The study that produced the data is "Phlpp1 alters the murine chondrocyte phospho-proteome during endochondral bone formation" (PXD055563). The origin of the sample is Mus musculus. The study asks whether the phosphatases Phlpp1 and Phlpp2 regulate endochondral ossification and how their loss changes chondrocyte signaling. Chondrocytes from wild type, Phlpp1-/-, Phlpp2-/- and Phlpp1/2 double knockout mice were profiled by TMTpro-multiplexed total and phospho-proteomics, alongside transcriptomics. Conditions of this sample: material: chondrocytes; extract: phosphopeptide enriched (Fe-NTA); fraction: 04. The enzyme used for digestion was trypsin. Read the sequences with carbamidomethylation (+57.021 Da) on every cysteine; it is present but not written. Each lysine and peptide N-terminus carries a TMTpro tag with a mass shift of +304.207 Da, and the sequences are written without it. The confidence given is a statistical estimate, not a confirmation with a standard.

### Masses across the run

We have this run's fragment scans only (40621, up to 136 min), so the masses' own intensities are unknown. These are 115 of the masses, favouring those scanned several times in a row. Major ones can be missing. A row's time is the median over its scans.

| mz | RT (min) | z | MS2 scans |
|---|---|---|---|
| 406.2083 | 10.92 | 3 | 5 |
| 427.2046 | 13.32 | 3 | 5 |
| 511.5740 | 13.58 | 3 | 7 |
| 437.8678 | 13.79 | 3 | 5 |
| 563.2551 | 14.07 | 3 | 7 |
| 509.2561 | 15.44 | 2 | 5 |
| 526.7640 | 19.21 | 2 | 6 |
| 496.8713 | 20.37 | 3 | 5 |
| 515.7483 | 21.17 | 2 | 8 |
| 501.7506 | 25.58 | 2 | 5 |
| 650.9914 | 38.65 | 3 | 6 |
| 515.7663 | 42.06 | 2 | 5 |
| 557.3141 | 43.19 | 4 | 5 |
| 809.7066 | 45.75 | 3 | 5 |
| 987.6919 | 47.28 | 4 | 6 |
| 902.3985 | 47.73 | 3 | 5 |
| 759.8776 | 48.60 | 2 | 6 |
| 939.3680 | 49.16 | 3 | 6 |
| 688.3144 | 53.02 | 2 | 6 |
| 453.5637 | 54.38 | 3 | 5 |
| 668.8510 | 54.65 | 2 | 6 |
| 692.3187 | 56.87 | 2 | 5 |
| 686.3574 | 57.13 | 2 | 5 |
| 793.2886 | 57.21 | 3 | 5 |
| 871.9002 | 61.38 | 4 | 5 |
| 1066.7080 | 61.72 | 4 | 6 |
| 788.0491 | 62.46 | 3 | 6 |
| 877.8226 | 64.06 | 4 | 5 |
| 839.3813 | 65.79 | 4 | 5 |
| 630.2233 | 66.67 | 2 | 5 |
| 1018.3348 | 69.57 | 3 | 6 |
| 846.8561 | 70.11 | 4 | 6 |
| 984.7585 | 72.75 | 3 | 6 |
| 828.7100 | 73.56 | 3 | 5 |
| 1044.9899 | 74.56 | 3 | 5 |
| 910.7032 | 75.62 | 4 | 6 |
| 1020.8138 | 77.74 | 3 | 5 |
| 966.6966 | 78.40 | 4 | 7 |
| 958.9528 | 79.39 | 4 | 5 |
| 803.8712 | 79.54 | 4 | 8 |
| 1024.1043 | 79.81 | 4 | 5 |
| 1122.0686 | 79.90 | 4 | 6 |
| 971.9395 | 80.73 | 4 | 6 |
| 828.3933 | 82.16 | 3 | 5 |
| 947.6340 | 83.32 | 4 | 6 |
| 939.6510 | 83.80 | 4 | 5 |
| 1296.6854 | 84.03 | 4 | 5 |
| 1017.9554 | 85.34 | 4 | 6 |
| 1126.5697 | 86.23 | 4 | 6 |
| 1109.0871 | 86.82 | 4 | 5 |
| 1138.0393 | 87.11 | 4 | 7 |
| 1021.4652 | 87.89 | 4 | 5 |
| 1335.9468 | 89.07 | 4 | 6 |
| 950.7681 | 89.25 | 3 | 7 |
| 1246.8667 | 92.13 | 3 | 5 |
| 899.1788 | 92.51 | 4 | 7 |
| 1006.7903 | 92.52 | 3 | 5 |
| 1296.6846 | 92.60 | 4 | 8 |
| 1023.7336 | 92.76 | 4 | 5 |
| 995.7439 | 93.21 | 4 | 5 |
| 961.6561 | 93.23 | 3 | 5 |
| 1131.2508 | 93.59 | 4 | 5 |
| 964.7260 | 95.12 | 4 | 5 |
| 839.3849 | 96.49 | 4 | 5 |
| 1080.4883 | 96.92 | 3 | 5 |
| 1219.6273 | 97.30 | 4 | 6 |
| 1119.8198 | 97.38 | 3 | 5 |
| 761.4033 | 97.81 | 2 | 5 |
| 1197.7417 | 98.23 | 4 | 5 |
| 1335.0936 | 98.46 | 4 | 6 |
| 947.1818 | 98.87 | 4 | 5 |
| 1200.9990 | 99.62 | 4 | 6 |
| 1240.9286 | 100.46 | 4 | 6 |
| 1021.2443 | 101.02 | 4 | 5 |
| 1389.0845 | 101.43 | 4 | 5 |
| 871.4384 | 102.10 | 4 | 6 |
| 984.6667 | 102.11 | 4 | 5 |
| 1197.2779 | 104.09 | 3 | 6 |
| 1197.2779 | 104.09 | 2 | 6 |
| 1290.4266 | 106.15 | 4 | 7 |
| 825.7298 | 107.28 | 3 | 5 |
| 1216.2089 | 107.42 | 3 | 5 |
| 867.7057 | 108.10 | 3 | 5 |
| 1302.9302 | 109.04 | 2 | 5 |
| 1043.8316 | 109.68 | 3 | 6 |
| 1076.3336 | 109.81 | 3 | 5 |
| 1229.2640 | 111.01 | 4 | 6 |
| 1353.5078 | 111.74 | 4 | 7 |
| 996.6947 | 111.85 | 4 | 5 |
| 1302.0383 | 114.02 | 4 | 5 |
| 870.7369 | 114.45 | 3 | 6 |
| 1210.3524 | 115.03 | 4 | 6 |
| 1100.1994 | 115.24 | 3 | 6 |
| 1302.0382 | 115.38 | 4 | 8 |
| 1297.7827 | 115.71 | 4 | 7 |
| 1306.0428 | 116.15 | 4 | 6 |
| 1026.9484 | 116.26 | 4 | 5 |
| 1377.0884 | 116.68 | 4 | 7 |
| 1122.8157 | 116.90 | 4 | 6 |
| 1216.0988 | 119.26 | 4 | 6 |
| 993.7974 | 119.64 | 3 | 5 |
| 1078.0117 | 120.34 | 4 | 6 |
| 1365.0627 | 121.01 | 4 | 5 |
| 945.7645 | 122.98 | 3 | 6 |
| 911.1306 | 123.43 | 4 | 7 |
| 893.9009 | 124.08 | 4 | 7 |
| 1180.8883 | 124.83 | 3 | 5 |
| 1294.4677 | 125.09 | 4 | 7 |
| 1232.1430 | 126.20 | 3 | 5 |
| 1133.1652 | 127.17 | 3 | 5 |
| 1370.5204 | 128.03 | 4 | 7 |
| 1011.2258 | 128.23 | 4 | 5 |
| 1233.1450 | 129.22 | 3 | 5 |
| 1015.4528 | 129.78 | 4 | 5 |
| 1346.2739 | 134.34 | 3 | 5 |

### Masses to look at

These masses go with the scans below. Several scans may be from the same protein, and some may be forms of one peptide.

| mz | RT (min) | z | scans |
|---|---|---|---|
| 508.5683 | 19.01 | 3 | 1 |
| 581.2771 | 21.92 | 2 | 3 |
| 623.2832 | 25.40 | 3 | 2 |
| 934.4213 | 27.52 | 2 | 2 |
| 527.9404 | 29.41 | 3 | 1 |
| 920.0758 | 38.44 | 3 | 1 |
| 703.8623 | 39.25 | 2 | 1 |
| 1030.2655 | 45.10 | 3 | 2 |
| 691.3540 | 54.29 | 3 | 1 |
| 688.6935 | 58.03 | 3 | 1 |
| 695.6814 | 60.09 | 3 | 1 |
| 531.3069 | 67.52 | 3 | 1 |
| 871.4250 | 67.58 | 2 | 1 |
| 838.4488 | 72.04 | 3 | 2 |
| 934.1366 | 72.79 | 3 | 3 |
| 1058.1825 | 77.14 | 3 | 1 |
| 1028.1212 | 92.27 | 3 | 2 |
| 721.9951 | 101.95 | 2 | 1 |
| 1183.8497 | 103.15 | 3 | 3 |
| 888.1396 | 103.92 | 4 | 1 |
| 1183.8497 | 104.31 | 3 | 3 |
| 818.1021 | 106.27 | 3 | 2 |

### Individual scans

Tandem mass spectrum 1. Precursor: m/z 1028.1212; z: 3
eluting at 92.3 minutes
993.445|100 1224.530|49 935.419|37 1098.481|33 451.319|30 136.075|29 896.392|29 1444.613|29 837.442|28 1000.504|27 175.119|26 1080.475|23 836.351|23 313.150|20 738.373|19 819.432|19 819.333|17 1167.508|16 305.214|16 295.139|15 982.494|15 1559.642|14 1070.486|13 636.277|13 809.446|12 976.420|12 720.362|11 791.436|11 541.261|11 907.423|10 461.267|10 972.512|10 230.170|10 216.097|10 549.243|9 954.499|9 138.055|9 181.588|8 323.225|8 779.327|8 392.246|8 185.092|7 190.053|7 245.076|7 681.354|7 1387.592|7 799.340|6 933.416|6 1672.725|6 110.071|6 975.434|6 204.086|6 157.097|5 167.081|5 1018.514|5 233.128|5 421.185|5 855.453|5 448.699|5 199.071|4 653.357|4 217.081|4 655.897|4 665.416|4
Likeliest peptide: SS[Phospho]GYGVYPSQLN[Deamidated]GYGSSPPYSQMDR
Certainty: 0.90
From: Epidermal growth factor receptor kinase substrate 8 (Eps8, Q08509)
Fragment ions: {"175.119": "y1", "421.185": "y3", "549.243": "y4", "636.277": "y5", "799.340": "y6", "896.392": "y7", "448.699": "y7++", "993.445": "y8", "1080.475": "y9", "1167.508": "y10", "1224.530": "y11", "1387.592": "y12", "1444.613": "y13", "1559.642": "y14", "1672.725": "y15", "392.246": "b1", "779.327": "b4", "836.351": "b5", "935.419": "b6", "1098.481": "b7", "975.434": "y8-H2O", "976.420": "y8-NH3", "461.267": "b2-H3PO4", "681.354": "b4-H3PO4", "738.373": "b5-H3PO4", "837.442": "b6-H3PO4", "1000.504": "b7-H3PO4", "907.423": "a6", "1070.486": "a7", "157.097": "int. GV", "167.081": "int. PS-H2O", "185.092": "int. PS", "216.097": "int. SQ", "295.139": "int. PSQ-H2O", "313.150": "int. PSQ", "541.261": "int. PSQLN[Deamidated]", "136.075": "Imm-Y", "305.214": "whole tag"}

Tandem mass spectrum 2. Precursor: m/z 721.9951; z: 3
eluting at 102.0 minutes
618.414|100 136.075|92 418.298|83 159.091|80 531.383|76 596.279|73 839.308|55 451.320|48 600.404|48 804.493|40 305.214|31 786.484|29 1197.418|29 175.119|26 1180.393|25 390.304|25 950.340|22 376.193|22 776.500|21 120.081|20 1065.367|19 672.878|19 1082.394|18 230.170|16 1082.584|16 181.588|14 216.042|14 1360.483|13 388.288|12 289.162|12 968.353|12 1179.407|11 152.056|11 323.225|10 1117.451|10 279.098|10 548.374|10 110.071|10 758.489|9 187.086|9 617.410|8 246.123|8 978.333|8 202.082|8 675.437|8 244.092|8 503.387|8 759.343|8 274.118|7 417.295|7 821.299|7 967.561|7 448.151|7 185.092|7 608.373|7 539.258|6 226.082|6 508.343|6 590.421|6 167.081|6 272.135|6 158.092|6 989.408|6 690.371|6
Likeliest peptide: LISWYDNEY[Phospho]GYSNR
Certainty: 0.99
From: Glyceraldehyde-3-phosphate dehydrogenase (Gapdh, P16858)
Fragment ions: {"175.119": "y1", "289.162": "y2", "376.193": "y3", "539.258": "y4", "596.279": "y5", "839.308": "y6", "968.353": "y7", "1082.394": "y8", "1197.418": "y9", "1360.483": "y10", "418.298": "b1", "531.383": "b2", "618.414": "b3", "804.493": "b4", "967.561": "b5", "1082.584": "b6", "158.092": "y1-NH3", "272.135": "y2-NH3", "821.299": "y6-H2O", "950.340": "y7-H2O", "1065.367": "y8-NH3", "1179.407": "y9-H2O", "1180.393": "y9-NH3", "600.404": "b3-H2O", "786.484": "b4-H2O", "390.304": "a1", "503.387": "a2", "590.421": "a3", "776.500": "a4", "202.082": "int. SN", "226.082": "int. NE-H2O", "244.092": "int. NE", "246.123": "int. SW-CO", "274.118": "int. SW", "279.098": "int. YD", "136.075": "Imm-Y", "159.091": "Imm-W", "216.042": "Imm-Y(ph)", "305.214": "whole tag"}

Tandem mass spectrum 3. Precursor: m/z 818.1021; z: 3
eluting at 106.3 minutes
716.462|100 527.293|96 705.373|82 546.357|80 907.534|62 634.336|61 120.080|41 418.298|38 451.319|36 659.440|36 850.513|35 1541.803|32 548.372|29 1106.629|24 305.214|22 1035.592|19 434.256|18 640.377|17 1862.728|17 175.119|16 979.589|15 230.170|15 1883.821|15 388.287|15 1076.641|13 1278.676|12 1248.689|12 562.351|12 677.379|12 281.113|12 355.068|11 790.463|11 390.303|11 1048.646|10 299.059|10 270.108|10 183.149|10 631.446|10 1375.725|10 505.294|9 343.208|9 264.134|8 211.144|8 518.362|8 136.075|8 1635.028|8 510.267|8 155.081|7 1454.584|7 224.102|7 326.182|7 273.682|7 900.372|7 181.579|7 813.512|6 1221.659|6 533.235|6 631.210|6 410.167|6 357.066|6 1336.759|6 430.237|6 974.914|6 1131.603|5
Likeliest peptide: LQIGPPS[Phospho]PGDAQGPLLPSPAR
Certainty: 0.99
From: Nck-associated protein 5-like (Nckap5l, Q6GQX2)
Fragment ions: {"175.119": "y1", "343.208": "y3", "430.237": "y4", "527.293": "y5", "640.377": "y6", "850.513": "y8", "907.534": "y9", "1035.592": "y10", "1106.629": "y11", "1221.659": "y12", "1278.676": "y13", "1375.725": "y14", "418.298": "b1", "546.357": "b2", "659.440": "b3", "716.462": "b4", "813.512": "b5", "326.182": "y3-NH3", "510.267": "y5-NH3", "1541.803": "y16-H3PO4", "979.589": "b7-H3PO4", "1076.641": "b8-H3PO4", "1248.689": "b10-H3PO4", "390.303": "a1", "518.362": "a2", "631.446": "a3", "155.081": "int. GP", "183.149": "int. PL-CO", "211.144": "int. PL", "270.108": "int. PGD", "631.210": "int. PPS[Phospho]PGD", "305.214": "whole tag"}

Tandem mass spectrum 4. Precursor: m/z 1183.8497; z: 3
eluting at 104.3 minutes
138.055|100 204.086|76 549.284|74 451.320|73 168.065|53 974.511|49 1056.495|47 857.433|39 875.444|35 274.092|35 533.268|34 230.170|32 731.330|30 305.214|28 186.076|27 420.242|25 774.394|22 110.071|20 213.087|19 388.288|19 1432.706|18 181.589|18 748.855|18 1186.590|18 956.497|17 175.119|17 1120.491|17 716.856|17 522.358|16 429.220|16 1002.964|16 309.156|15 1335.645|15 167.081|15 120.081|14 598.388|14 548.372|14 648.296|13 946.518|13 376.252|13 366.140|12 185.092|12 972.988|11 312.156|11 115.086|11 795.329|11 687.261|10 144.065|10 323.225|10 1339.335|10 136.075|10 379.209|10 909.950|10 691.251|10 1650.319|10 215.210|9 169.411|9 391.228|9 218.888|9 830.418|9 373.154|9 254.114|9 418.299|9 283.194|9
Likeliest peptide: DEPQTVPDVPSFGDS[Phospho]PPLS[Phospho]PIDM[Oxidation]DTQER
Certainty: 0.65
Competing matches: DEPQTVPDVPS[Phospho]FGDSPPLS[Phospho]PIDM[Oxidation]DTQER (0.25)
The site of the modification is ambiguous.
From: Transcription factor JunD (Jund, P15066)
Fragment ions for the leading candidate: {"175.119": "y1", "533.268": "y4", "648.296": "y5", "795.329": "y6", "1120.491": "y9", "420.242": "b1", "549.284": "b2", "774.394": "b4", "875.444": "b5", "974.511": "b6", "1186.590": "b8", "731.330": "y6-CH4SO", "1056.495": "y9-CH4SO", "748.855": "y13-H3PO4++", "857.433": "b5-H2O", "956.497": "b6-H2O", "946.518": "a6", "312.156": "int. VPD", "120.081": "Imm-F", "305.214": "whole tag"}

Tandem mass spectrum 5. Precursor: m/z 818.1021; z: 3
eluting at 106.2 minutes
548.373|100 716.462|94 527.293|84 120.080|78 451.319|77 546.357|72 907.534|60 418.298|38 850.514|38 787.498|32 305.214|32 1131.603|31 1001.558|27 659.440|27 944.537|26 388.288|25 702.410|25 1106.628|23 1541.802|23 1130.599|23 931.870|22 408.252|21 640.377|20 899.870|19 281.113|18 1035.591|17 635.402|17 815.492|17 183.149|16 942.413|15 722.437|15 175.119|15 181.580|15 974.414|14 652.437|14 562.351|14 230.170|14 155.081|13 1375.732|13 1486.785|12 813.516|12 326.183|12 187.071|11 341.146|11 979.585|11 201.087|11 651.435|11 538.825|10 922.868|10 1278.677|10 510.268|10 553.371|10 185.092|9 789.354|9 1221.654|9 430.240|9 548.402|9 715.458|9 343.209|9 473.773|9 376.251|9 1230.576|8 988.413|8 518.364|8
Same precursor as scan 3 and at about the same time. Shared peaks include scan 3's y6, y8, y9, y10, y11, y12, y13 and y14.
Likeliest peptide: LQIGPPS[Phospho]PGDAQGPLLPSPAR
Certainty: 0.99
From: Nck-associated protein 5-like (Nckap5l, Q6GQX2)
Fragment ions: {"175.119": "y1", "343.209": "y3", "430.240": "y4", "527.293": "y5", "640.377": "y6", "850.514": "y8", "907.534": "y9", "1035.591": "y10", "1106.628": "y11", "1221.654": "y12", "1278.677": "y13", "1375.732": "y14", "418.298": "b1", "546.357": "b2", "659.440": "b3", "716.462": "b4", "813.516": "b5", "326.183": "y3-NH3", "510.268": "y5-NH3", "1541.802": "y16-H3PO4", "979.585": "b7-H3PO4", "518.364": "a2", "155.081": "int. GP", "185.092": "int. PS", "187.071": "int. DA", "341.146": "int. PGDA", "305.214": "whole tag"}

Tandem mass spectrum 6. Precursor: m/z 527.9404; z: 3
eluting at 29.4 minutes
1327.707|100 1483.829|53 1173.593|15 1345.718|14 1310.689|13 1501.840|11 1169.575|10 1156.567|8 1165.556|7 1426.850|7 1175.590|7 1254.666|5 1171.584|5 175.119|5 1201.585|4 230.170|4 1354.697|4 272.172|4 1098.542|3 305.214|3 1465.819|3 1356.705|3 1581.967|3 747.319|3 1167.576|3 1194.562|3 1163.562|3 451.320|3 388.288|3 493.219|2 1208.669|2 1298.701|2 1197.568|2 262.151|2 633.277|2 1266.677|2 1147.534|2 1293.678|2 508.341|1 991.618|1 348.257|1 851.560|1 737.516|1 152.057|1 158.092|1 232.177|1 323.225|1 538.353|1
Likeliest peptide: KNAS[Phospho]CGTR
Certainty: 0.90
From: Protein transport protein Sec61 subunit beta (Sec61b, Q9CQS8)
Fragment ions: {"175.119": "y1", "493.219": "y4", "737.516": "b1", "851.560": "b2", "158.092": "y1-NH3", "633.277": "y6-H3PO4", "747.319": "y7-H3PO4", "991.618": "b4-H3PO4", "1208.669": "b6-H3PO4", "305.214": "whole tag"}

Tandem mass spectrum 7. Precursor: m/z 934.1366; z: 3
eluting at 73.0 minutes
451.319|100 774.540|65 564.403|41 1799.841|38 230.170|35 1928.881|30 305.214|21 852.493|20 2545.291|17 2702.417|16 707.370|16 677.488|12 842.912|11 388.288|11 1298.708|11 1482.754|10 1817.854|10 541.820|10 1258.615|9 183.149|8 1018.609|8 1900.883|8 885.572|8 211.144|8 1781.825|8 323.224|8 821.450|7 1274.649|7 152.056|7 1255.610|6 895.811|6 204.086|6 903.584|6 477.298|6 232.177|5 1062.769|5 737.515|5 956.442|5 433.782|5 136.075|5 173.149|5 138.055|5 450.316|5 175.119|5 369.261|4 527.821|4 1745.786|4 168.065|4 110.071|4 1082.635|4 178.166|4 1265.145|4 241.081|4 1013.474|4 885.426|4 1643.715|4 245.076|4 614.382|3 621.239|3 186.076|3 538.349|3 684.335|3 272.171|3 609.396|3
Likeliest peptide: KESESEDS[Phospho]SDDEPLIK
Certainty: 0.75
Competing matches: KESESEDSS[Phospho]DDEPLIK (0.25)
The site of the modification is ambiguous.
From: Protein DEK (Dek, Q7TNV0)
Fragment ions for the leading candidate: {"451.319": "y1", "564.403": "y2", "677.488": "y3", "774.540": "y4", "903.584": "y5", "1018.609": "y6", "737.515": "b1", "369.261": "b1++", "433.782": "b2++", "477.298": "b3++", "1082.635": "b4", "541.820": "b4++", "1298.708": "b6", "707.370": "b7++", "885.572": "y5-H2O", "1482.754": "b8-H3PO4", "842.912": "b10-H3PO4++", "1799.841": "b11-H3PO4", "1928.881": "b12-H3PO4", "1013.474": "b13-H3PO4++", "183.149": "int. PL-CO", "211.144": "int. PL", "245.076": "int. ED", "305.214": "whole tag"}

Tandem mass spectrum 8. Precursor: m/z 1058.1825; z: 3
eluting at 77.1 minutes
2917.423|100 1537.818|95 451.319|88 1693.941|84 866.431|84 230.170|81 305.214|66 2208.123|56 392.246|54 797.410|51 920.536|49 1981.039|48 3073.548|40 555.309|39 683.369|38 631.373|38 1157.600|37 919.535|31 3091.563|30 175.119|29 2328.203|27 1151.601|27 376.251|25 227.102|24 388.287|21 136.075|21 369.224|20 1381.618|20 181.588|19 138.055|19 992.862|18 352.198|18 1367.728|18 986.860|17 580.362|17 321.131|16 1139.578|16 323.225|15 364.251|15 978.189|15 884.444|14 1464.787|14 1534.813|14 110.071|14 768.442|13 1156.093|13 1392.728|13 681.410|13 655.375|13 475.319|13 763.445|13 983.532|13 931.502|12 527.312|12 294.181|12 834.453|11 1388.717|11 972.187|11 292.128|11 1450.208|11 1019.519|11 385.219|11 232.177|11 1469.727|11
Likeliest peptide: SYQNSPSS[Phospho]EDGIRPLPEYSTEK
Certainty: 0.45
Competing matches: SYQNSPS[Phospho]SEDGIRPLPEYSTEK (0.40); SYQNS[Phospho]PSSEDGIRPLPEYSTEK (0.10)
The site of the modification is ambiguous.
From: Mediator of RNA polymerase II transcription subunit 1 (Med1, Q925J9)
Fragment ions for the leading candidate: {"451.319": "y1", "580.362": "y2", "681.410": "y3", "768.442": "y4", "931.502": "y5", "1157.600": "y7", "1367.728": "y9", "1693.941": "y12", "392.246": "b1", "555.309": "b2", "683.369": "b3", "797.410": "b4", "884.444": "b5", "866.431": "b5-H2O", "1381.618": "b10-H3PO4", "364.251": "a1", "527.312": "a2", "655.375": "a3", "136.075": "Imm-Y", "305.214": "whole tag"}

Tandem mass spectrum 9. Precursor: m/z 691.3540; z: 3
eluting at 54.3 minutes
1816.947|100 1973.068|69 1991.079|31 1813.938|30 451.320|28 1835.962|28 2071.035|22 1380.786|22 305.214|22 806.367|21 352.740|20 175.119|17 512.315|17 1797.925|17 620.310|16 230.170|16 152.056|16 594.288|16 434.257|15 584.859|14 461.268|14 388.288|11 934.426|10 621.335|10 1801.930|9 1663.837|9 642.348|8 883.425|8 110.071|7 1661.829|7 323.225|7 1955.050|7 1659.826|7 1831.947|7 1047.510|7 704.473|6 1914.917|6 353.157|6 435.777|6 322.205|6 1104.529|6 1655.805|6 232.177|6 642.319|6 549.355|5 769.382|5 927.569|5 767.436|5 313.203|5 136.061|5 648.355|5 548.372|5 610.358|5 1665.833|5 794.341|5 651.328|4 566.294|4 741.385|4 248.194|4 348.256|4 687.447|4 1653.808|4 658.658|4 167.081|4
Likeliest peptide: ECPDQLGPS[Phospho]PKR
Certainty: 0.99
From: Nuclear receptor coactivator 2 (Ncoa2, Q61026)
Fragment ions: {"175.119": "y1", "704.473": "y3", "352.740": "y3++", "434.257": "b1", "594.288": "b2", "806.367": "b4", "934.426": "b5", "1047.510": "b6", "1104.529": "b7", "687.447": "y3-NH3", "435.777": "y5-H3PO4++", "927.569": "y6-H3PO4", "584.859": "y8-H3PO4++", "1380.786": "y10-H3PO4", "566.294": "a2", "305.214": "whole tag"}

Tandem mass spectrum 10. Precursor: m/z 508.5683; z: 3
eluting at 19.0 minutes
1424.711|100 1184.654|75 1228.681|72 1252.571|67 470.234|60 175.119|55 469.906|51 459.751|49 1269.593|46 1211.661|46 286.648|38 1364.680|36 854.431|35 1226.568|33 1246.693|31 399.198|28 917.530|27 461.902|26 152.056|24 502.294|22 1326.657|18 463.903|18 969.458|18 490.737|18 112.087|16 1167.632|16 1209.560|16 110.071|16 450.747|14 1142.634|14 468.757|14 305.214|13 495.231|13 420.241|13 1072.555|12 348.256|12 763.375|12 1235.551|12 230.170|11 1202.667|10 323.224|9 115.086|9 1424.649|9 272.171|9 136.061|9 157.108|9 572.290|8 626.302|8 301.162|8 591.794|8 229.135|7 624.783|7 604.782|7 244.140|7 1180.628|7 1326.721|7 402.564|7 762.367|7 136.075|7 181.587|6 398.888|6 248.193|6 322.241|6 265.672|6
Likeliest peptide: DRYDDRGS[Phospho]R
Certainty: 0.90
From: Eukaryotic translation initiation factor 4B (Eif4b, Q8BGD9)
Fragment ions: {"175.119": "y1", "420.241": "b1", "854.431": "b4", "969.458": "b5", "591.794": "b7++", "157.108": "y1-H2O", "244.140": "y2-H3PO4", "301.162": "y3-H3PO4", "229.135": "y4-H3PO4++", "572.290": "y5-H3PO4", "286.648": "y5-H3PO4++", "626.302": "b8-H3PO4++", "112.087": "Imm-R-NH3", "136.075": "Imm-Y", "305.214": "whole tag"}

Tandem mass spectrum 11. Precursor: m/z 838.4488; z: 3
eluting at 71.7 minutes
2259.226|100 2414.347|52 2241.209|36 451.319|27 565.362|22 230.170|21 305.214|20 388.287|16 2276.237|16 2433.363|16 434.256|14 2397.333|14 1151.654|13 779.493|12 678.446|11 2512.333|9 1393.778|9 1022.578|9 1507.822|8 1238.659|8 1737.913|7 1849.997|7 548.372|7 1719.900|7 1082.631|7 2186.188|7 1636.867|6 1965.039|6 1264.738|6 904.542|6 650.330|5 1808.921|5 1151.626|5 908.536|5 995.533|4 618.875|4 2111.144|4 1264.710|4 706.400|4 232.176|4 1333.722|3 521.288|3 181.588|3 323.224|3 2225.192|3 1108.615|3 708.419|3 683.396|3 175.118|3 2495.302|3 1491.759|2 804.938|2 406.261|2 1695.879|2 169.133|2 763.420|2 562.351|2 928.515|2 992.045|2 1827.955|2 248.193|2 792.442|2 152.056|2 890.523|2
Likeliest peptide: ESEKS[Phospho]LENETLNK
Certainty: 0.99
From: Eukaryotic translation initiation factor 4B (Eif4b, Q8BGD9)
Fragment ions: {"451.319": "y1", "565.362": "y2", "678.446": "y3", "779.493": "y4", "908.536": "y5", "1022.578": "y6", "1151.626": "y7", "1264.710": "y8", "434.256": "b1", "521.288": "b2", "650.330": "b3", "1082.631": "b4", "1491.759": "b7", "890.523": "y5-H2O", "1333.722": "y9-H3PO4", "1151.654": "b5-H3PO4", "1264.738": "b6-H3PO4", "1393.778": "b7-H3PO4", "1507.822": "b8-H3PO4", "1636.867": "b9-H3PO4", "1737.913": "b10-H3PO4", "1965.039": "b12-H3PO4", "406.261": "a1", "305.214": "whole tag"}

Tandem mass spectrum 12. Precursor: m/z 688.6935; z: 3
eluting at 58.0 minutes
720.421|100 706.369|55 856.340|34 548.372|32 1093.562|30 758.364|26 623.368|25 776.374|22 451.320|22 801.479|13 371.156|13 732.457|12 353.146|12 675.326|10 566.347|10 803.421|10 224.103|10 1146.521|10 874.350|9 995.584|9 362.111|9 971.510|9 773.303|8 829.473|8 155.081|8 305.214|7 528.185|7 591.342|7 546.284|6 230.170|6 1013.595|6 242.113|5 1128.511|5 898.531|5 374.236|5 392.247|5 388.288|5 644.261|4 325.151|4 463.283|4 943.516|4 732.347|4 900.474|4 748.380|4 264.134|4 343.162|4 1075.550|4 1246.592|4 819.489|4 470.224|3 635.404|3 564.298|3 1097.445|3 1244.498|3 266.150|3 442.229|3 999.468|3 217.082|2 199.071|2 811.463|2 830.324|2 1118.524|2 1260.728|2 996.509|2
Likeliest peptide: SAQDPPAPPS[Phospho]PSPK
Certainty: 0.99
From: RE1-silencing transcription factor (Rest, Q8VIG1)
Fragment ions: {"451.320": "y1", "548.372": "y2", "635.404": "y3", "732.457": "y4", "996.509": "y6", "1093.562": "y7", "392.247": "b1", "463.283": "b2", "591.342": "b3", "706.369": "b4", "803.421": "b5", "900.474": "b6", "971.510": "b7", "801.479": "y5-H3PO4", "898.531": "y6-H3PO4", "995.584": "y7-H3PO4", "1075.550": "y7-H2O", "1260.728": "y10-H3PO4", "943.516": "a7", "266.150": "int. PPA", "362.111": "int. PPS[Phospho]", "305.214": "whole tag"}

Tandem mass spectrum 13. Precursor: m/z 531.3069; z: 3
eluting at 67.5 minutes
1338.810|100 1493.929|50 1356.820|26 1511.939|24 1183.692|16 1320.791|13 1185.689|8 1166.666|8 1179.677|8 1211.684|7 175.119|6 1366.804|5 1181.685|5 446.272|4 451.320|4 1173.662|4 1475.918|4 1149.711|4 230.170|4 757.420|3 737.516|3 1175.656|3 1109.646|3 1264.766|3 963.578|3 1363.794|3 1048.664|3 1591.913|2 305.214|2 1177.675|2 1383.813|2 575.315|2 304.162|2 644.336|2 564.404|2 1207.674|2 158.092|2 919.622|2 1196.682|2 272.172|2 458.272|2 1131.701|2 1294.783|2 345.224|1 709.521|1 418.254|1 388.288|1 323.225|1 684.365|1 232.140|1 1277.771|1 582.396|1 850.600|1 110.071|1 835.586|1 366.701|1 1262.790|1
Likeliest peptide: KLS[Phospho]ETLGR
Certainty: 0.90
From: LIM and senescent cell antigen-like-containing domain protein 1 (Lims1, Q99JW4)
Fragment ions: {"175.119": "y1", "232.140": "y2", "345.224": "y3", "446.272": "y4", "575.315": "y5", "737.516": "b1", "850.600": "b2", "158.092": "y1-NH3", "644.336": "y6-H3PO4", "757.420": "y7-H3PO4", "919.622": "b3-H3PO4", "1048.664": "b4-H3PO4", "1149.711": "b5-H3PO4", "1262.790": "b6-H3PO4", "709.521": "a1", "1591.913": "parent", "305.214": "whole tag"}

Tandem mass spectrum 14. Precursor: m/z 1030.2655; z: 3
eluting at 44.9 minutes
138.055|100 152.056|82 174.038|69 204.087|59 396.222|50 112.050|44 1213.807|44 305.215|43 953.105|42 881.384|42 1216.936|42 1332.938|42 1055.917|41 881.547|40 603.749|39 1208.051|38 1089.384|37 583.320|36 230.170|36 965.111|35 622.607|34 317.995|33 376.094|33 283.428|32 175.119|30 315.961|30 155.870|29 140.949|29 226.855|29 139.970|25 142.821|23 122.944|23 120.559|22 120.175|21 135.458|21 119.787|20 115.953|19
Likeliest peptide: none found

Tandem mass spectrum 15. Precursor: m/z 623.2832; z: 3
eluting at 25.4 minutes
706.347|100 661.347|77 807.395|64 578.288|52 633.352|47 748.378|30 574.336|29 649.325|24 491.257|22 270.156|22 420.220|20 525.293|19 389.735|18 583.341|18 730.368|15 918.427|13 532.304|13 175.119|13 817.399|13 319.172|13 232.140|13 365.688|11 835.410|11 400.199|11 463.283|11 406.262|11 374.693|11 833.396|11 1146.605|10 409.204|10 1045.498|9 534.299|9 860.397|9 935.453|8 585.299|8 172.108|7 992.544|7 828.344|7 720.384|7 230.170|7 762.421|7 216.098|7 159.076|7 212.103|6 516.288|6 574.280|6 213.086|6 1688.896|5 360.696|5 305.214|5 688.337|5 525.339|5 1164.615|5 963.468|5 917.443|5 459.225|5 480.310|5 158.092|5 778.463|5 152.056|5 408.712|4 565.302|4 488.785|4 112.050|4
Likeliest peptide: TGS[Phospho]ESSQTGASATSGR
Certainty: 0.98
From: Eukaryotic translation initiation factor 4B (Eif4b, Q8BGD9)
Fragment ions: {"175.119": "y1", "232.140": "y2", "319.172": "y3", "420.220": "y4", "491.257": "y5", "578.288": "y6", "649.325": "y7", "706.347": "y8", "807.395": "y9", "935.453": "y10", "406.262": "b1", "463.283": "b2", "158.092": "y1-NH3", "688.337": "y8-H2O", "917.443": "y10-H2O", "918.427": "y10-NH3", "459.225": "y10-H2O++", "532.304": "b3-H3PO4", "661.347": "b4-H3PO4", "748.378": "b5-H3PO4", "828.344": "b5-H2O", "835.410": "b6-H3PO4", "963.468": "b7-H3PO4", "159.076": "int. TG", "216.098": "int. SQ", "305.214": "whole tag"}

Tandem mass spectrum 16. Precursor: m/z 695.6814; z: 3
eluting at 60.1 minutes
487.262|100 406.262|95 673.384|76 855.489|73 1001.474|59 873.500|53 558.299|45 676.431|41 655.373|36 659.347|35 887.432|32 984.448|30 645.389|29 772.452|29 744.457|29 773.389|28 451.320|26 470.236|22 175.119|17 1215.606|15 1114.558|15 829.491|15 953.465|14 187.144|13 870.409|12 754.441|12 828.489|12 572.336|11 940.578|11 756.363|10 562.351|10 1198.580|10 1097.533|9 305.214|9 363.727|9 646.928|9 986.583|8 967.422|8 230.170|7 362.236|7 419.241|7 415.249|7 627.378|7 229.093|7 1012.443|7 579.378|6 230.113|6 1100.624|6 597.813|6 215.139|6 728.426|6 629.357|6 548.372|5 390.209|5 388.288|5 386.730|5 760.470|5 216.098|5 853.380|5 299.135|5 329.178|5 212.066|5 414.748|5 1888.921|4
Likeliest peptide: TPS[Phospho]TVTLNNNTAPTNR
Certainty: 0.85
Competing matches: TPST[Phospho]VTLNNNTAPTNR (0.10)
The site of the modification is ambiguous.
From: Kinase D-interacting substrate of 220 kDa (Kidins220, E9Q9B7)
Fragment ions for the leading candidate: {"175.119": "y1", "390.209": "y3", "487.262": "y4", "558.299": "y5", "659.347": "y6", "773.389": "y7", "887.432": "y8", "1001.474": "y9", "1114.558": "y10", "1215.606": "y11", "406.262": "b1", "470.236": "y4-NH3", "756.363": "y7-NH3", "870.409": "y8-NH3", "984.448": "y9-NH3", "1097.533": "y10-NH3", "1198.580": "y11-NH3", "572.336": "b3-H3PO4", "673.384": "b4-H3PO4", "772.452": "b5-H3PO4", "873.500": "b6-H3PO4", "953.465": "b6-H2O", "986.583": "b7-H3PO4", "1100.624": "b8-H3PO4", "187.144": "int. TL-CO", "215.139": "int. TL", "216.098": "int. NT", "229.093": "int. NN", "305.214": "whole tag"}

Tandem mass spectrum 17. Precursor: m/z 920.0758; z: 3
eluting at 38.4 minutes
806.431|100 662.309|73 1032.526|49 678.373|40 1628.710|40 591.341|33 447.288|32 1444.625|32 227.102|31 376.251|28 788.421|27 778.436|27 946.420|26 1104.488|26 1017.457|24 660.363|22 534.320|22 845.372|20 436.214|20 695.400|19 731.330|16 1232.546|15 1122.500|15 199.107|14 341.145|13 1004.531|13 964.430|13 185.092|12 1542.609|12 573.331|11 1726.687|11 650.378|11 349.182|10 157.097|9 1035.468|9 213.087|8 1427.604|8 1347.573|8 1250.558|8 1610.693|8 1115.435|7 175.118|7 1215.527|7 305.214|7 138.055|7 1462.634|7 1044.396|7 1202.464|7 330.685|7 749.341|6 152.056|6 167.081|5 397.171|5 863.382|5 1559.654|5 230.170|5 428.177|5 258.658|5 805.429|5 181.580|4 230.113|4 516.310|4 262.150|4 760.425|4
Likeliest peptide: AASGSQPEPSPDQSATNS[Phospho]PESSSR
Certainty: 0.80
Competing matches: AASGSQPEPS[Phospho]PDQSATNSPESSSR (0.10); AASGSQPEPSPDQSAT[Phospho]NSPESSSR (0.05)
The site of the modification is ambiguous.
From: B-cell lymphoma 3 protein homolog (Bcl3, Q9Z2F6)
Fragment ions for the leading candidate: {"175.118": "y1", "262.150": "y2", "349.182": "y3", "436.214": "y4", "662.309": "y6", "1044.396": "y9", "1115.435": "y10", "1202.464": "y11", "1542.609": "y14", "1726.687": "y16", "376.251": "b1", "447.288": "b2", "534.320": "b3", "591.341": "b4", "678.373": "b5", "806.431": "b6", "1032.526": "b8", "731.330": "y7-H3PO4", "845.372": "y8-H3PO4", "946.420": "y9-H3PO4", "1017.457": "y10-H3PO4", "1104.488": "y11-H3PO4", "1232.546": "y12-H3PO4", "1347.573": "y13-H3PO4", "1444.625": "y14-H3PO4", "1628.710": "y16-H3PO4", "516.310": "b3-H2O", "573.331": "b4-H2O", "660.363": "b5-H2O", "788.421": "b6-H2O", "650.378": "a5", "778.436": "a6", "1004.531": "a8", "157.097": "int. PS-CO", "167.081": "int. PS-H2O", "185.092": "int. PS", "199.107": "int. PE-CO", "213.087": "int. PD", "227.102": "int. PE", "341.145": "int. PDQ", "397.171": "int. PSPD", "428.177": "int. SPDQ", "305.214": "whole tag"}

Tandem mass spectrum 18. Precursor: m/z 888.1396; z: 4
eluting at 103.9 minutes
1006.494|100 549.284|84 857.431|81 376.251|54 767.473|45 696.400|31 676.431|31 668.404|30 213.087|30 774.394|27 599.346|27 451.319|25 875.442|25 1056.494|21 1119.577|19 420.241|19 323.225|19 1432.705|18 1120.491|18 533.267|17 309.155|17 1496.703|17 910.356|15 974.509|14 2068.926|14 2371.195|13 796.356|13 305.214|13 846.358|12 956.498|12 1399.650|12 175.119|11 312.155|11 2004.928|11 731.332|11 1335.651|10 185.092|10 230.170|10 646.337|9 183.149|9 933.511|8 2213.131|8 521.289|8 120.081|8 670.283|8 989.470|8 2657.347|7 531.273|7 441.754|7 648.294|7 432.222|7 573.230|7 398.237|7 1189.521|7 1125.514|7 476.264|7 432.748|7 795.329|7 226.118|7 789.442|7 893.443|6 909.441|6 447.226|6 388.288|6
Likeliest peptide: DEPQTVPDVPSFGDS[Phospho]PPLS[Phospho]PIDM[Oxidation]DTQER
Certainty: 0.75
Competing matches: DEPQTVPDVPS[Phospho]FGDSPPLS[Phospho]PIDM[Oxidation]DTQER (0.20)
The site of the modification is ambiguous.
From: Transcription factor JunD (Jund, P15066)
Fragment ions for the leading candidate: {"175.119": "y1", "432.222": "y3", "533.267": "y4", "648.294": "y5", "795.329": "y6", "910.356": "y7", "1120.491": "y9", "420.241": "b1", "549.284": "b2", "646.337": "b3", "774.394": "b4", "875.442": "b5", "974.509": "b6", "731.332": "y6-CH4SO", "846.358": "y7-CH4SO", "1056.494": "y9-CH4SO", "1189.521": "y10-H3PO4", "1399.650": "y12-H3PO4", "1496.703": "y13-H3PO4", "531.273": "b2-H2O", "857.431": "b5-H2O", "956.498": "b6-H2O", "521.289": "a2", "312.155": "int. VPD", "120.081": "Imm-F", "305.214": "whole tag"}

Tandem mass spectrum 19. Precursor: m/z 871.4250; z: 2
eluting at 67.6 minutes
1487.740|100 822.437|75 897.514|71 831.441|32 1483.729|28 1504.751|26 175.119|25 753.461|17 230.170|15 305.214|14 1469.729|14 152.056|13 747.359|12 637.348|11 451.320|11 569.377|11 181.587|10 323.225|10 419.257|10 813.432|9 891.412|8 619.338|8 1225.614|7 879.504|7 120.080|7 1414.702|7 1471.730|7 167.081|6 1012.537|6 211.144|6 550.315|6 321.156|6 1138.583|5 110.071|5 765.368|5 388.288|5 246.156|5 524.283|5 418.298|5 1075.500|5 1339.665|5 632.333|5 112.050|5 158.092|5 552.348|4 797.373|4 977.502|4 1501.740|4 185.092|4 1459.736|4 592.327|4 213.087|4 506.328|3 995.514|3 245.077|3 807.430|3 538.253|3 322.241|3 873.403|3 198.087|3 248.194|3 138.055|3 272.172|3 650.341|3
Likeliest peptide: NSGS[Phospho]DGSPSPLLAR
Certainty: 0.65
Competing matches: NSGSDGS[Phospho]PSPLLAR (0.15); NS[Phospho]GSDGSPSPLLAR (0.15)
The site of the modification is ambiguous.
From: Nck-associated protein 5-like (Nckap5l, Q6GQX2)
Fragment ions for the leading candidate: {"175.119": "y1", "246.156": "y2", "569.377": "y5", "753.461": "y7", "897.514": "y9", "1012.537": "y10", "419.257": "b1", "158.092": "y1-NH3", "552.348": "y5-NH3", "879.504": "y9-H2O", "995.514": "y10-NH3", "1138.583": "y12-H3PO4", "1225.614": "y13-H3PO4", "632.333": "b4-H3PO4", "747.359": "b5-H3PO4", "891.412": "b7-H3PO4", "1075.500": "b9-H3PO4", "822.437": "parent-H3PO4++", "167.081": "int. SP-H2O", "185.092": "int. SP", "211.144": "int. PL", "305.214": "whole tag"}

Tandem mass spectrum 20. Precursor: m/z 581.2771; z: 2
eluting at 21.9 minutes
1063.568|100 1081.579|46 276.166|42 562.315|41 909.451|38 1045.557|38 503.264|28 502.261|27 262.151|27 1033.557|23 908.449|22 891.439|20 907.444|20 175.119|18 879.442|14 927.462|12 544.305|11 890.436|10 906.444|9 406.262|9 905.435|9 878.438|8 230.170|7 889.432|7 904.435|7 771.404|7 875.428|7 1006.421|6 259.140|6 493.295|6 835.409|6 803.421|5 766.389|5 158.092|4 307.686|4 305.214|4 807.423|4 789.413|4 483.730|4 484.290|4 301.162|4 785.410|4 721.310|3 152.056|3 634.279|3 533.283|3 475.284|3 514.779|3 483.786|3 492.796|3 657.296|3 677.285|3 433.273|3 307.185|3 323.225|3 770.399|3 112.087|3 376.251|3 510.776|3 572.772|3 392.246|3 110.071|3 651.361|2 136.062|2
Likeliest peptide: TSS[Phospho]PETR
Certainty: 0.98
From: Symplekin (Sympk, Q80X82)
Fragment ions: {"175.119": "y1", "276.166": "y2", "502.261": "y4", "406.262": "b1", "493.295": "b2", "158.092": "y1-NH3", "259.140": "y2-NH3", "475.284": "b2-H2O", "562.315": "b3-H3PO4", "112.087": "Imm-R-NH3", "305.214": "whole tag"}

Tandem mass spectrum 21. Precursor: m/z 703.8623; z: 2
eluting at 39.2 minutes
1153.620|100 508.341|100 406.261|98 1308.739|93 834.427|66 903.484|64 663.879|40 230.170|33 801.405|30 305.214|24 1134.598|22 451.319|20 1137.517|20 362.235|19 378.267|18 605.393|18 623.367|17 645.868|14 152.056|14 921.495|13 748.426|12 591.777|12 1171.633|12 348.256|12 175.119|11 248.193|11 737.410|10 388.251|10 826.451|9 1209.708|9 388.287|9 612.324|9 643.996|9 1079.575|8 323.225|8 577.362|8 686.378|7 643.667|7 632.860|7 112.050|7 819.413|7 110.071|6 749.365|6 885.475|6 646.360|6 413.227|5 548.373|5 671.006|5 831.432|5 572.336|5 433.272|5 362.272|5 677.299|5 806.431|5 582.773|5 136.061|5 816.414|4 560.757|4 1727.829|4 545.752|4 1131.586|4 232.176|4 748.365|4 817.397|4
Likeliest peptide: TPS[Phospho]NDGK
Certainty: 0.98
From: Mediator of RNA polymerase II transcription subunit 1 (Med1, Q925J9)
Fragment ions: {"451.319": "y1", "508.341": "y2", "623.367": "y3", "737.410": "y4", "406.261": "b1", "806.431": "y5-H3PO4", "903.484": "y6-H3PO4", "572.336": "b3-H3PO4", "686.378": "b4-H3PO4", "801.405": "b5-H3PO4", "378.267": "a1", "305.214": "whole tag"}

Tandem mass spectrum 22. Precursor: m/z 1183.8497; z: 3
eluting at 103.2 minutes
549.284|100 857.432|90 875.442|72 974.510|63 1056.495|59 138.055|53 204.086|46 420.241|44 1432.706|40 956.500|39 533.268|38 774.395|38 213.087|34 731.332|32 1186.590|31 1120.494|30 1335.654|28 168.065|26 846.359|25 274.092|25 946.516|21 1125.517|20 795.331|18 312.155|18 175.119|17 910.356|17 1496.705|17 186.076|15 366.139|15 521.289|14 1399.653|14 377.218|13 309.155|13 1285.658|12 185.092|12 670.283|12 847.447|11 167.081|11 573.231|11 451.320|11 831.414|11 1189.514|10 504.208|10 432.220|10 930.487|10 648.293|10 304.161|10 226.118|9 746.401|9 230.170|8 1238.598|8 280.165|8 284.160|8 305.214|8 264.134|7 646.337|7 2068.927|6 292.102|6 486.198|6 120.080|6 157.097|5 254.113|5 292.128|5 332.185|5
Likeliest peptide: DEPQTVPDVPSFGDS[Phospho]PPLS[Phospho]PIDM[Oxidation]DTQER
Certainty: 0.80
Competing matches: DEPQTVPDVPS[Phospho]FGDSPPLS[Phospho]PIDM[Oxidation]DTQER (0.20)
The site of the modification is ambiguous.
From: Transcription factor JunD (Jund, P15066)
Fragment ions for the leading candidate: {"175.119": "y1", "304.161": "y2", "432.220": "y3", "533.268": "y4", "648.293": "y5", "795.331": "y6", "910.356": "y7", "1120.494": "y9", "420.241": "b1", "549.284": "b2", "646.337": "b3", "774.395": "b4", "875.442": "b5", "974.510": "b6", "1186.590": "b8", "1285.658": "b9", "731.332": "y6-CH4SO", "846.359": "y7-CH4SO", "1056.495": "y9-CH4SO", "1189.514": "y10-H3PO4", "1399.653": "y12-H3PO4", "1496.705": "y13-H3PO4", "857.432": "b5-H2O", "956.500": "b6-H2O", "521.289": "a2", "746.401": "a4", "847.447": "a5", "946.516": "a6", "157.097": "int. PS-CO", "167.081": "int. PS-H2O", "185.092": "int. PS", "213.087": "int. PD", "226.118": "int. PQ", "284.160": "int. VPS", "292.128": "int. SFG", "312.155": "int. VPD", "504.208": "int. PSFGD", "120.080": "Imm-F", "305.214": "whole tag"}

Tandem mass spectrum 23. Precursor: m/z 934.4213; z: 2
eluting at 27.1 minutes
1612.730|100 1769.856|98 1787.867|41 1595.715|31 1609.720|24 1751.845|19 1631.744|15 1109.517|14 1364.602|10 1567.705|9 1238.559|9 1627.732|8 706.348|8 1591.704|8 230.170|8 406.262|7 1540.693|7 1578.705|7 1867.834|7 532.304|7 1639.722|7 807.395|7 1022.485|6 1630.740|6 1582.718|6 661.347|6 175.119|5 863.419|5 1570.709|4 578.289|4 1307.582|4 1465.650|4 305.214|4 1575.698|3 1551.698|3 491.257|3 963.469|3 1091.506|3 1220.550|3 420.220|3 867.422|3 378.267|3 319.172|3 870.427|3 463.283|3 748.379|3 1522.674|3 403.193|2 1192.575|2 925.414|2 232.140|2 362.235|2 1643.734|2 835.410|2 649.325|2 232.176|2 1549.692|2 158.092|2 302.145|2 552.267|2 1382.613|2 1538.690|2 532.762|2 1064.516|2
The same neutral mass as scan 15, in a different charge state, but 2 min later. Shared peaks include scan 15's y2, y3, y4, y5, y6, y7, y8 and y9.
Likeliest peptide: TGS[Phospho]ESSQTGASATSGR
Certainty: 0.99
From: Eukaryotic translation initiation factor 4B (Eif4b, Q8BGD9)
Fragment ions: {"175.119": "y1", "232.140": "y2", "319.172": "y3", "420.220": "y4", "491.257": "y5", "578.289": "y6", "649.325": "y7", "706.348": "y8", "807.395": "y9", "1022.485": "y11", "1109.517": "y12", "1238.559": "y13", "406.262": "b1", "463.283": "b2", "158.092": "y1-NH3", "302.145": "y3-NH3", "403.193": "y4-NH3", "1091.506": "y12-H2O", "1220.550": "y13-H2O", "1307.582": "y14-H3PO4", "1364.602": "y15-H3PO4", "532.304": "b3-H3PO4", "661.347": "b4-H3PO4", "748.379": "b5-H3PO4", "835.410": "b6-H3PO4", "963.469": "b7-H3PO4", "1064.516": "b8-H3PO4", "1192.575": "b10-H3PO4", "378.267": "a1", "925.414": "parent-H2O++", "1867.834": "parent", "305.214": "whole tag"}

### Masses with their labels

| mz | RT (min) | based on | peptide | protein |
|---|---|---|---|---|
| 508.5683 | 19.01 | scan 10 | DRYDDRGS[Phospho]R | Eif4b |
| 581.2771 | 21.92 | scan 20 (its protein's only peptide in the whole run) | TSS[Phospho]PETR | Sympk (rests on one peptide) |
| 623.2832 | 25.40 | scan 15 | TGS[Phospho]ESSQTGASATSGR | Eif4b |
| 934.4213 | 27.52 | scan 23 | TGS[Phospho]ESSQTGASATSGR | Eif4b |
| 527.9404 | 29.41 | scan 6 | KNAS[Phospho]CGTR | Sec61b |
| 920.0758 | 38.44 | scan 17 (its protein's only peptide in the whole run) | AASGSQPEPSPDQSATNS[Phospho]PESSSR (site uncertain) | Bcl3 (rests on one peptide) |
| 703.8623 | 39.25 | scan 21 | TPS[Phospho]NDGK | Med1 |
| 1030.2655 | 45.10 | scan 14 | unknown | - |
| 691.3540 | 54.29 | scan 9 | ECPDQLGPS[Phospho]PKR | Ncoa2 |
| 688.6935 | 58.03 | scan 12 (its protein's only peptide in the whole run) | SAQDPPAPPS[Phospho]PSPK | Rest (rests on one peptide) |
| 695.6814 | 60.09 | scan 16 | TPS[Phospho]TVTLNNNTAPTNR (site uncertain) | Kidins220 |
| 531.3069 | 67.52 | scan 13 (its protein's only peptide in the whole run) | KLS[Phospho]ETLGR | Lims1 (rests on one peptide) |
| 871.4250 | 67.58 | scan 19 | NSGS[Phospho]DGSPSPLLAR (site uncertain) | Nckap5l |
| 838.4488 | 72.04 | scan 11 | ESEKS[Phospho]LENETLNK | Eif4b |
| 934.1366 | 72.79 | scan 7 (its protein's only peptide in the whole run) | KESESEDS[Phospho]SDDEPLIK (site uncertain) | Dek (rests on one peptide) |
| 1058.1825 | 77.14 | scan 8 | SYQNSPSS[Phospho]EDGIRPLPEYSTEK (site uncertain) | Med1 |
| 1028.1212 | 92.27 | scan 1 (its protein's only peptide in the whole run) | SS[Phospho]GYGVYPSQLN[Deamidated]GYGSSPPYSQMDR | Eps8 (rests on one peptide) |
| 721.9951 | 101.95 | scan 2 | LISWYDNEY[Phospho]GYSNR | Gapdh |
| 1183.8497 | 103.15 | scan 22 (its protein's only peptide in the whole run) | DEPQTVPDVPSFGDS[Phospho]PPLS[Phospho]PIDM[Oxidation]DTQER (site uncertain) | Jund (rests on one peptide) |
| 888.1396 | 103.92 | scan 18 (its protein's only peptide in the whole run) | DEPQTVPDVPSFGDS[Phospho]PPLS[Phospho]PIDM[Oxidation]DTQER (site uncertain) | Jund (rests on one peptide) |
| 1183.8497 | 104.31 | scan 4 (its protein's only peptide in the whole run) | DEPQTVPDVPSFGDS[Phospho]PPLS[Phospho]PIDM[Oxidation]DTQER (site uncertain) | Jund (rests on one peptide) |
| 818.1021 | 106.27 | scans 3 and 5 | LQIGPPS[Phospho]PGDAQGPLLPSPAR | Nckap5l |

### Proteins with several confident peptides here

- Scans 3, 5 and 19: 2 peptides of Nck-associated protein 5-like (Nckap5l, Q6GQX2). These scans cover residues 430-450 and 486-499 of its 1323 residues.
- Scans 8 and 21: 2 peptides of Mediator of RNA polymerase II transcription subunit 1 (Med1, Q925J9). These scans cover residues 998-1004 and 1477-1498 of its 1575 residues.
- Scans 10, 11, 15 and 23: 3 peptides of Eukaryotic translation initiation factor 4B (Eif4b, Q8BGD9). These scans cover residues 256-264, 420-435 and 441-453 of its 611 residues.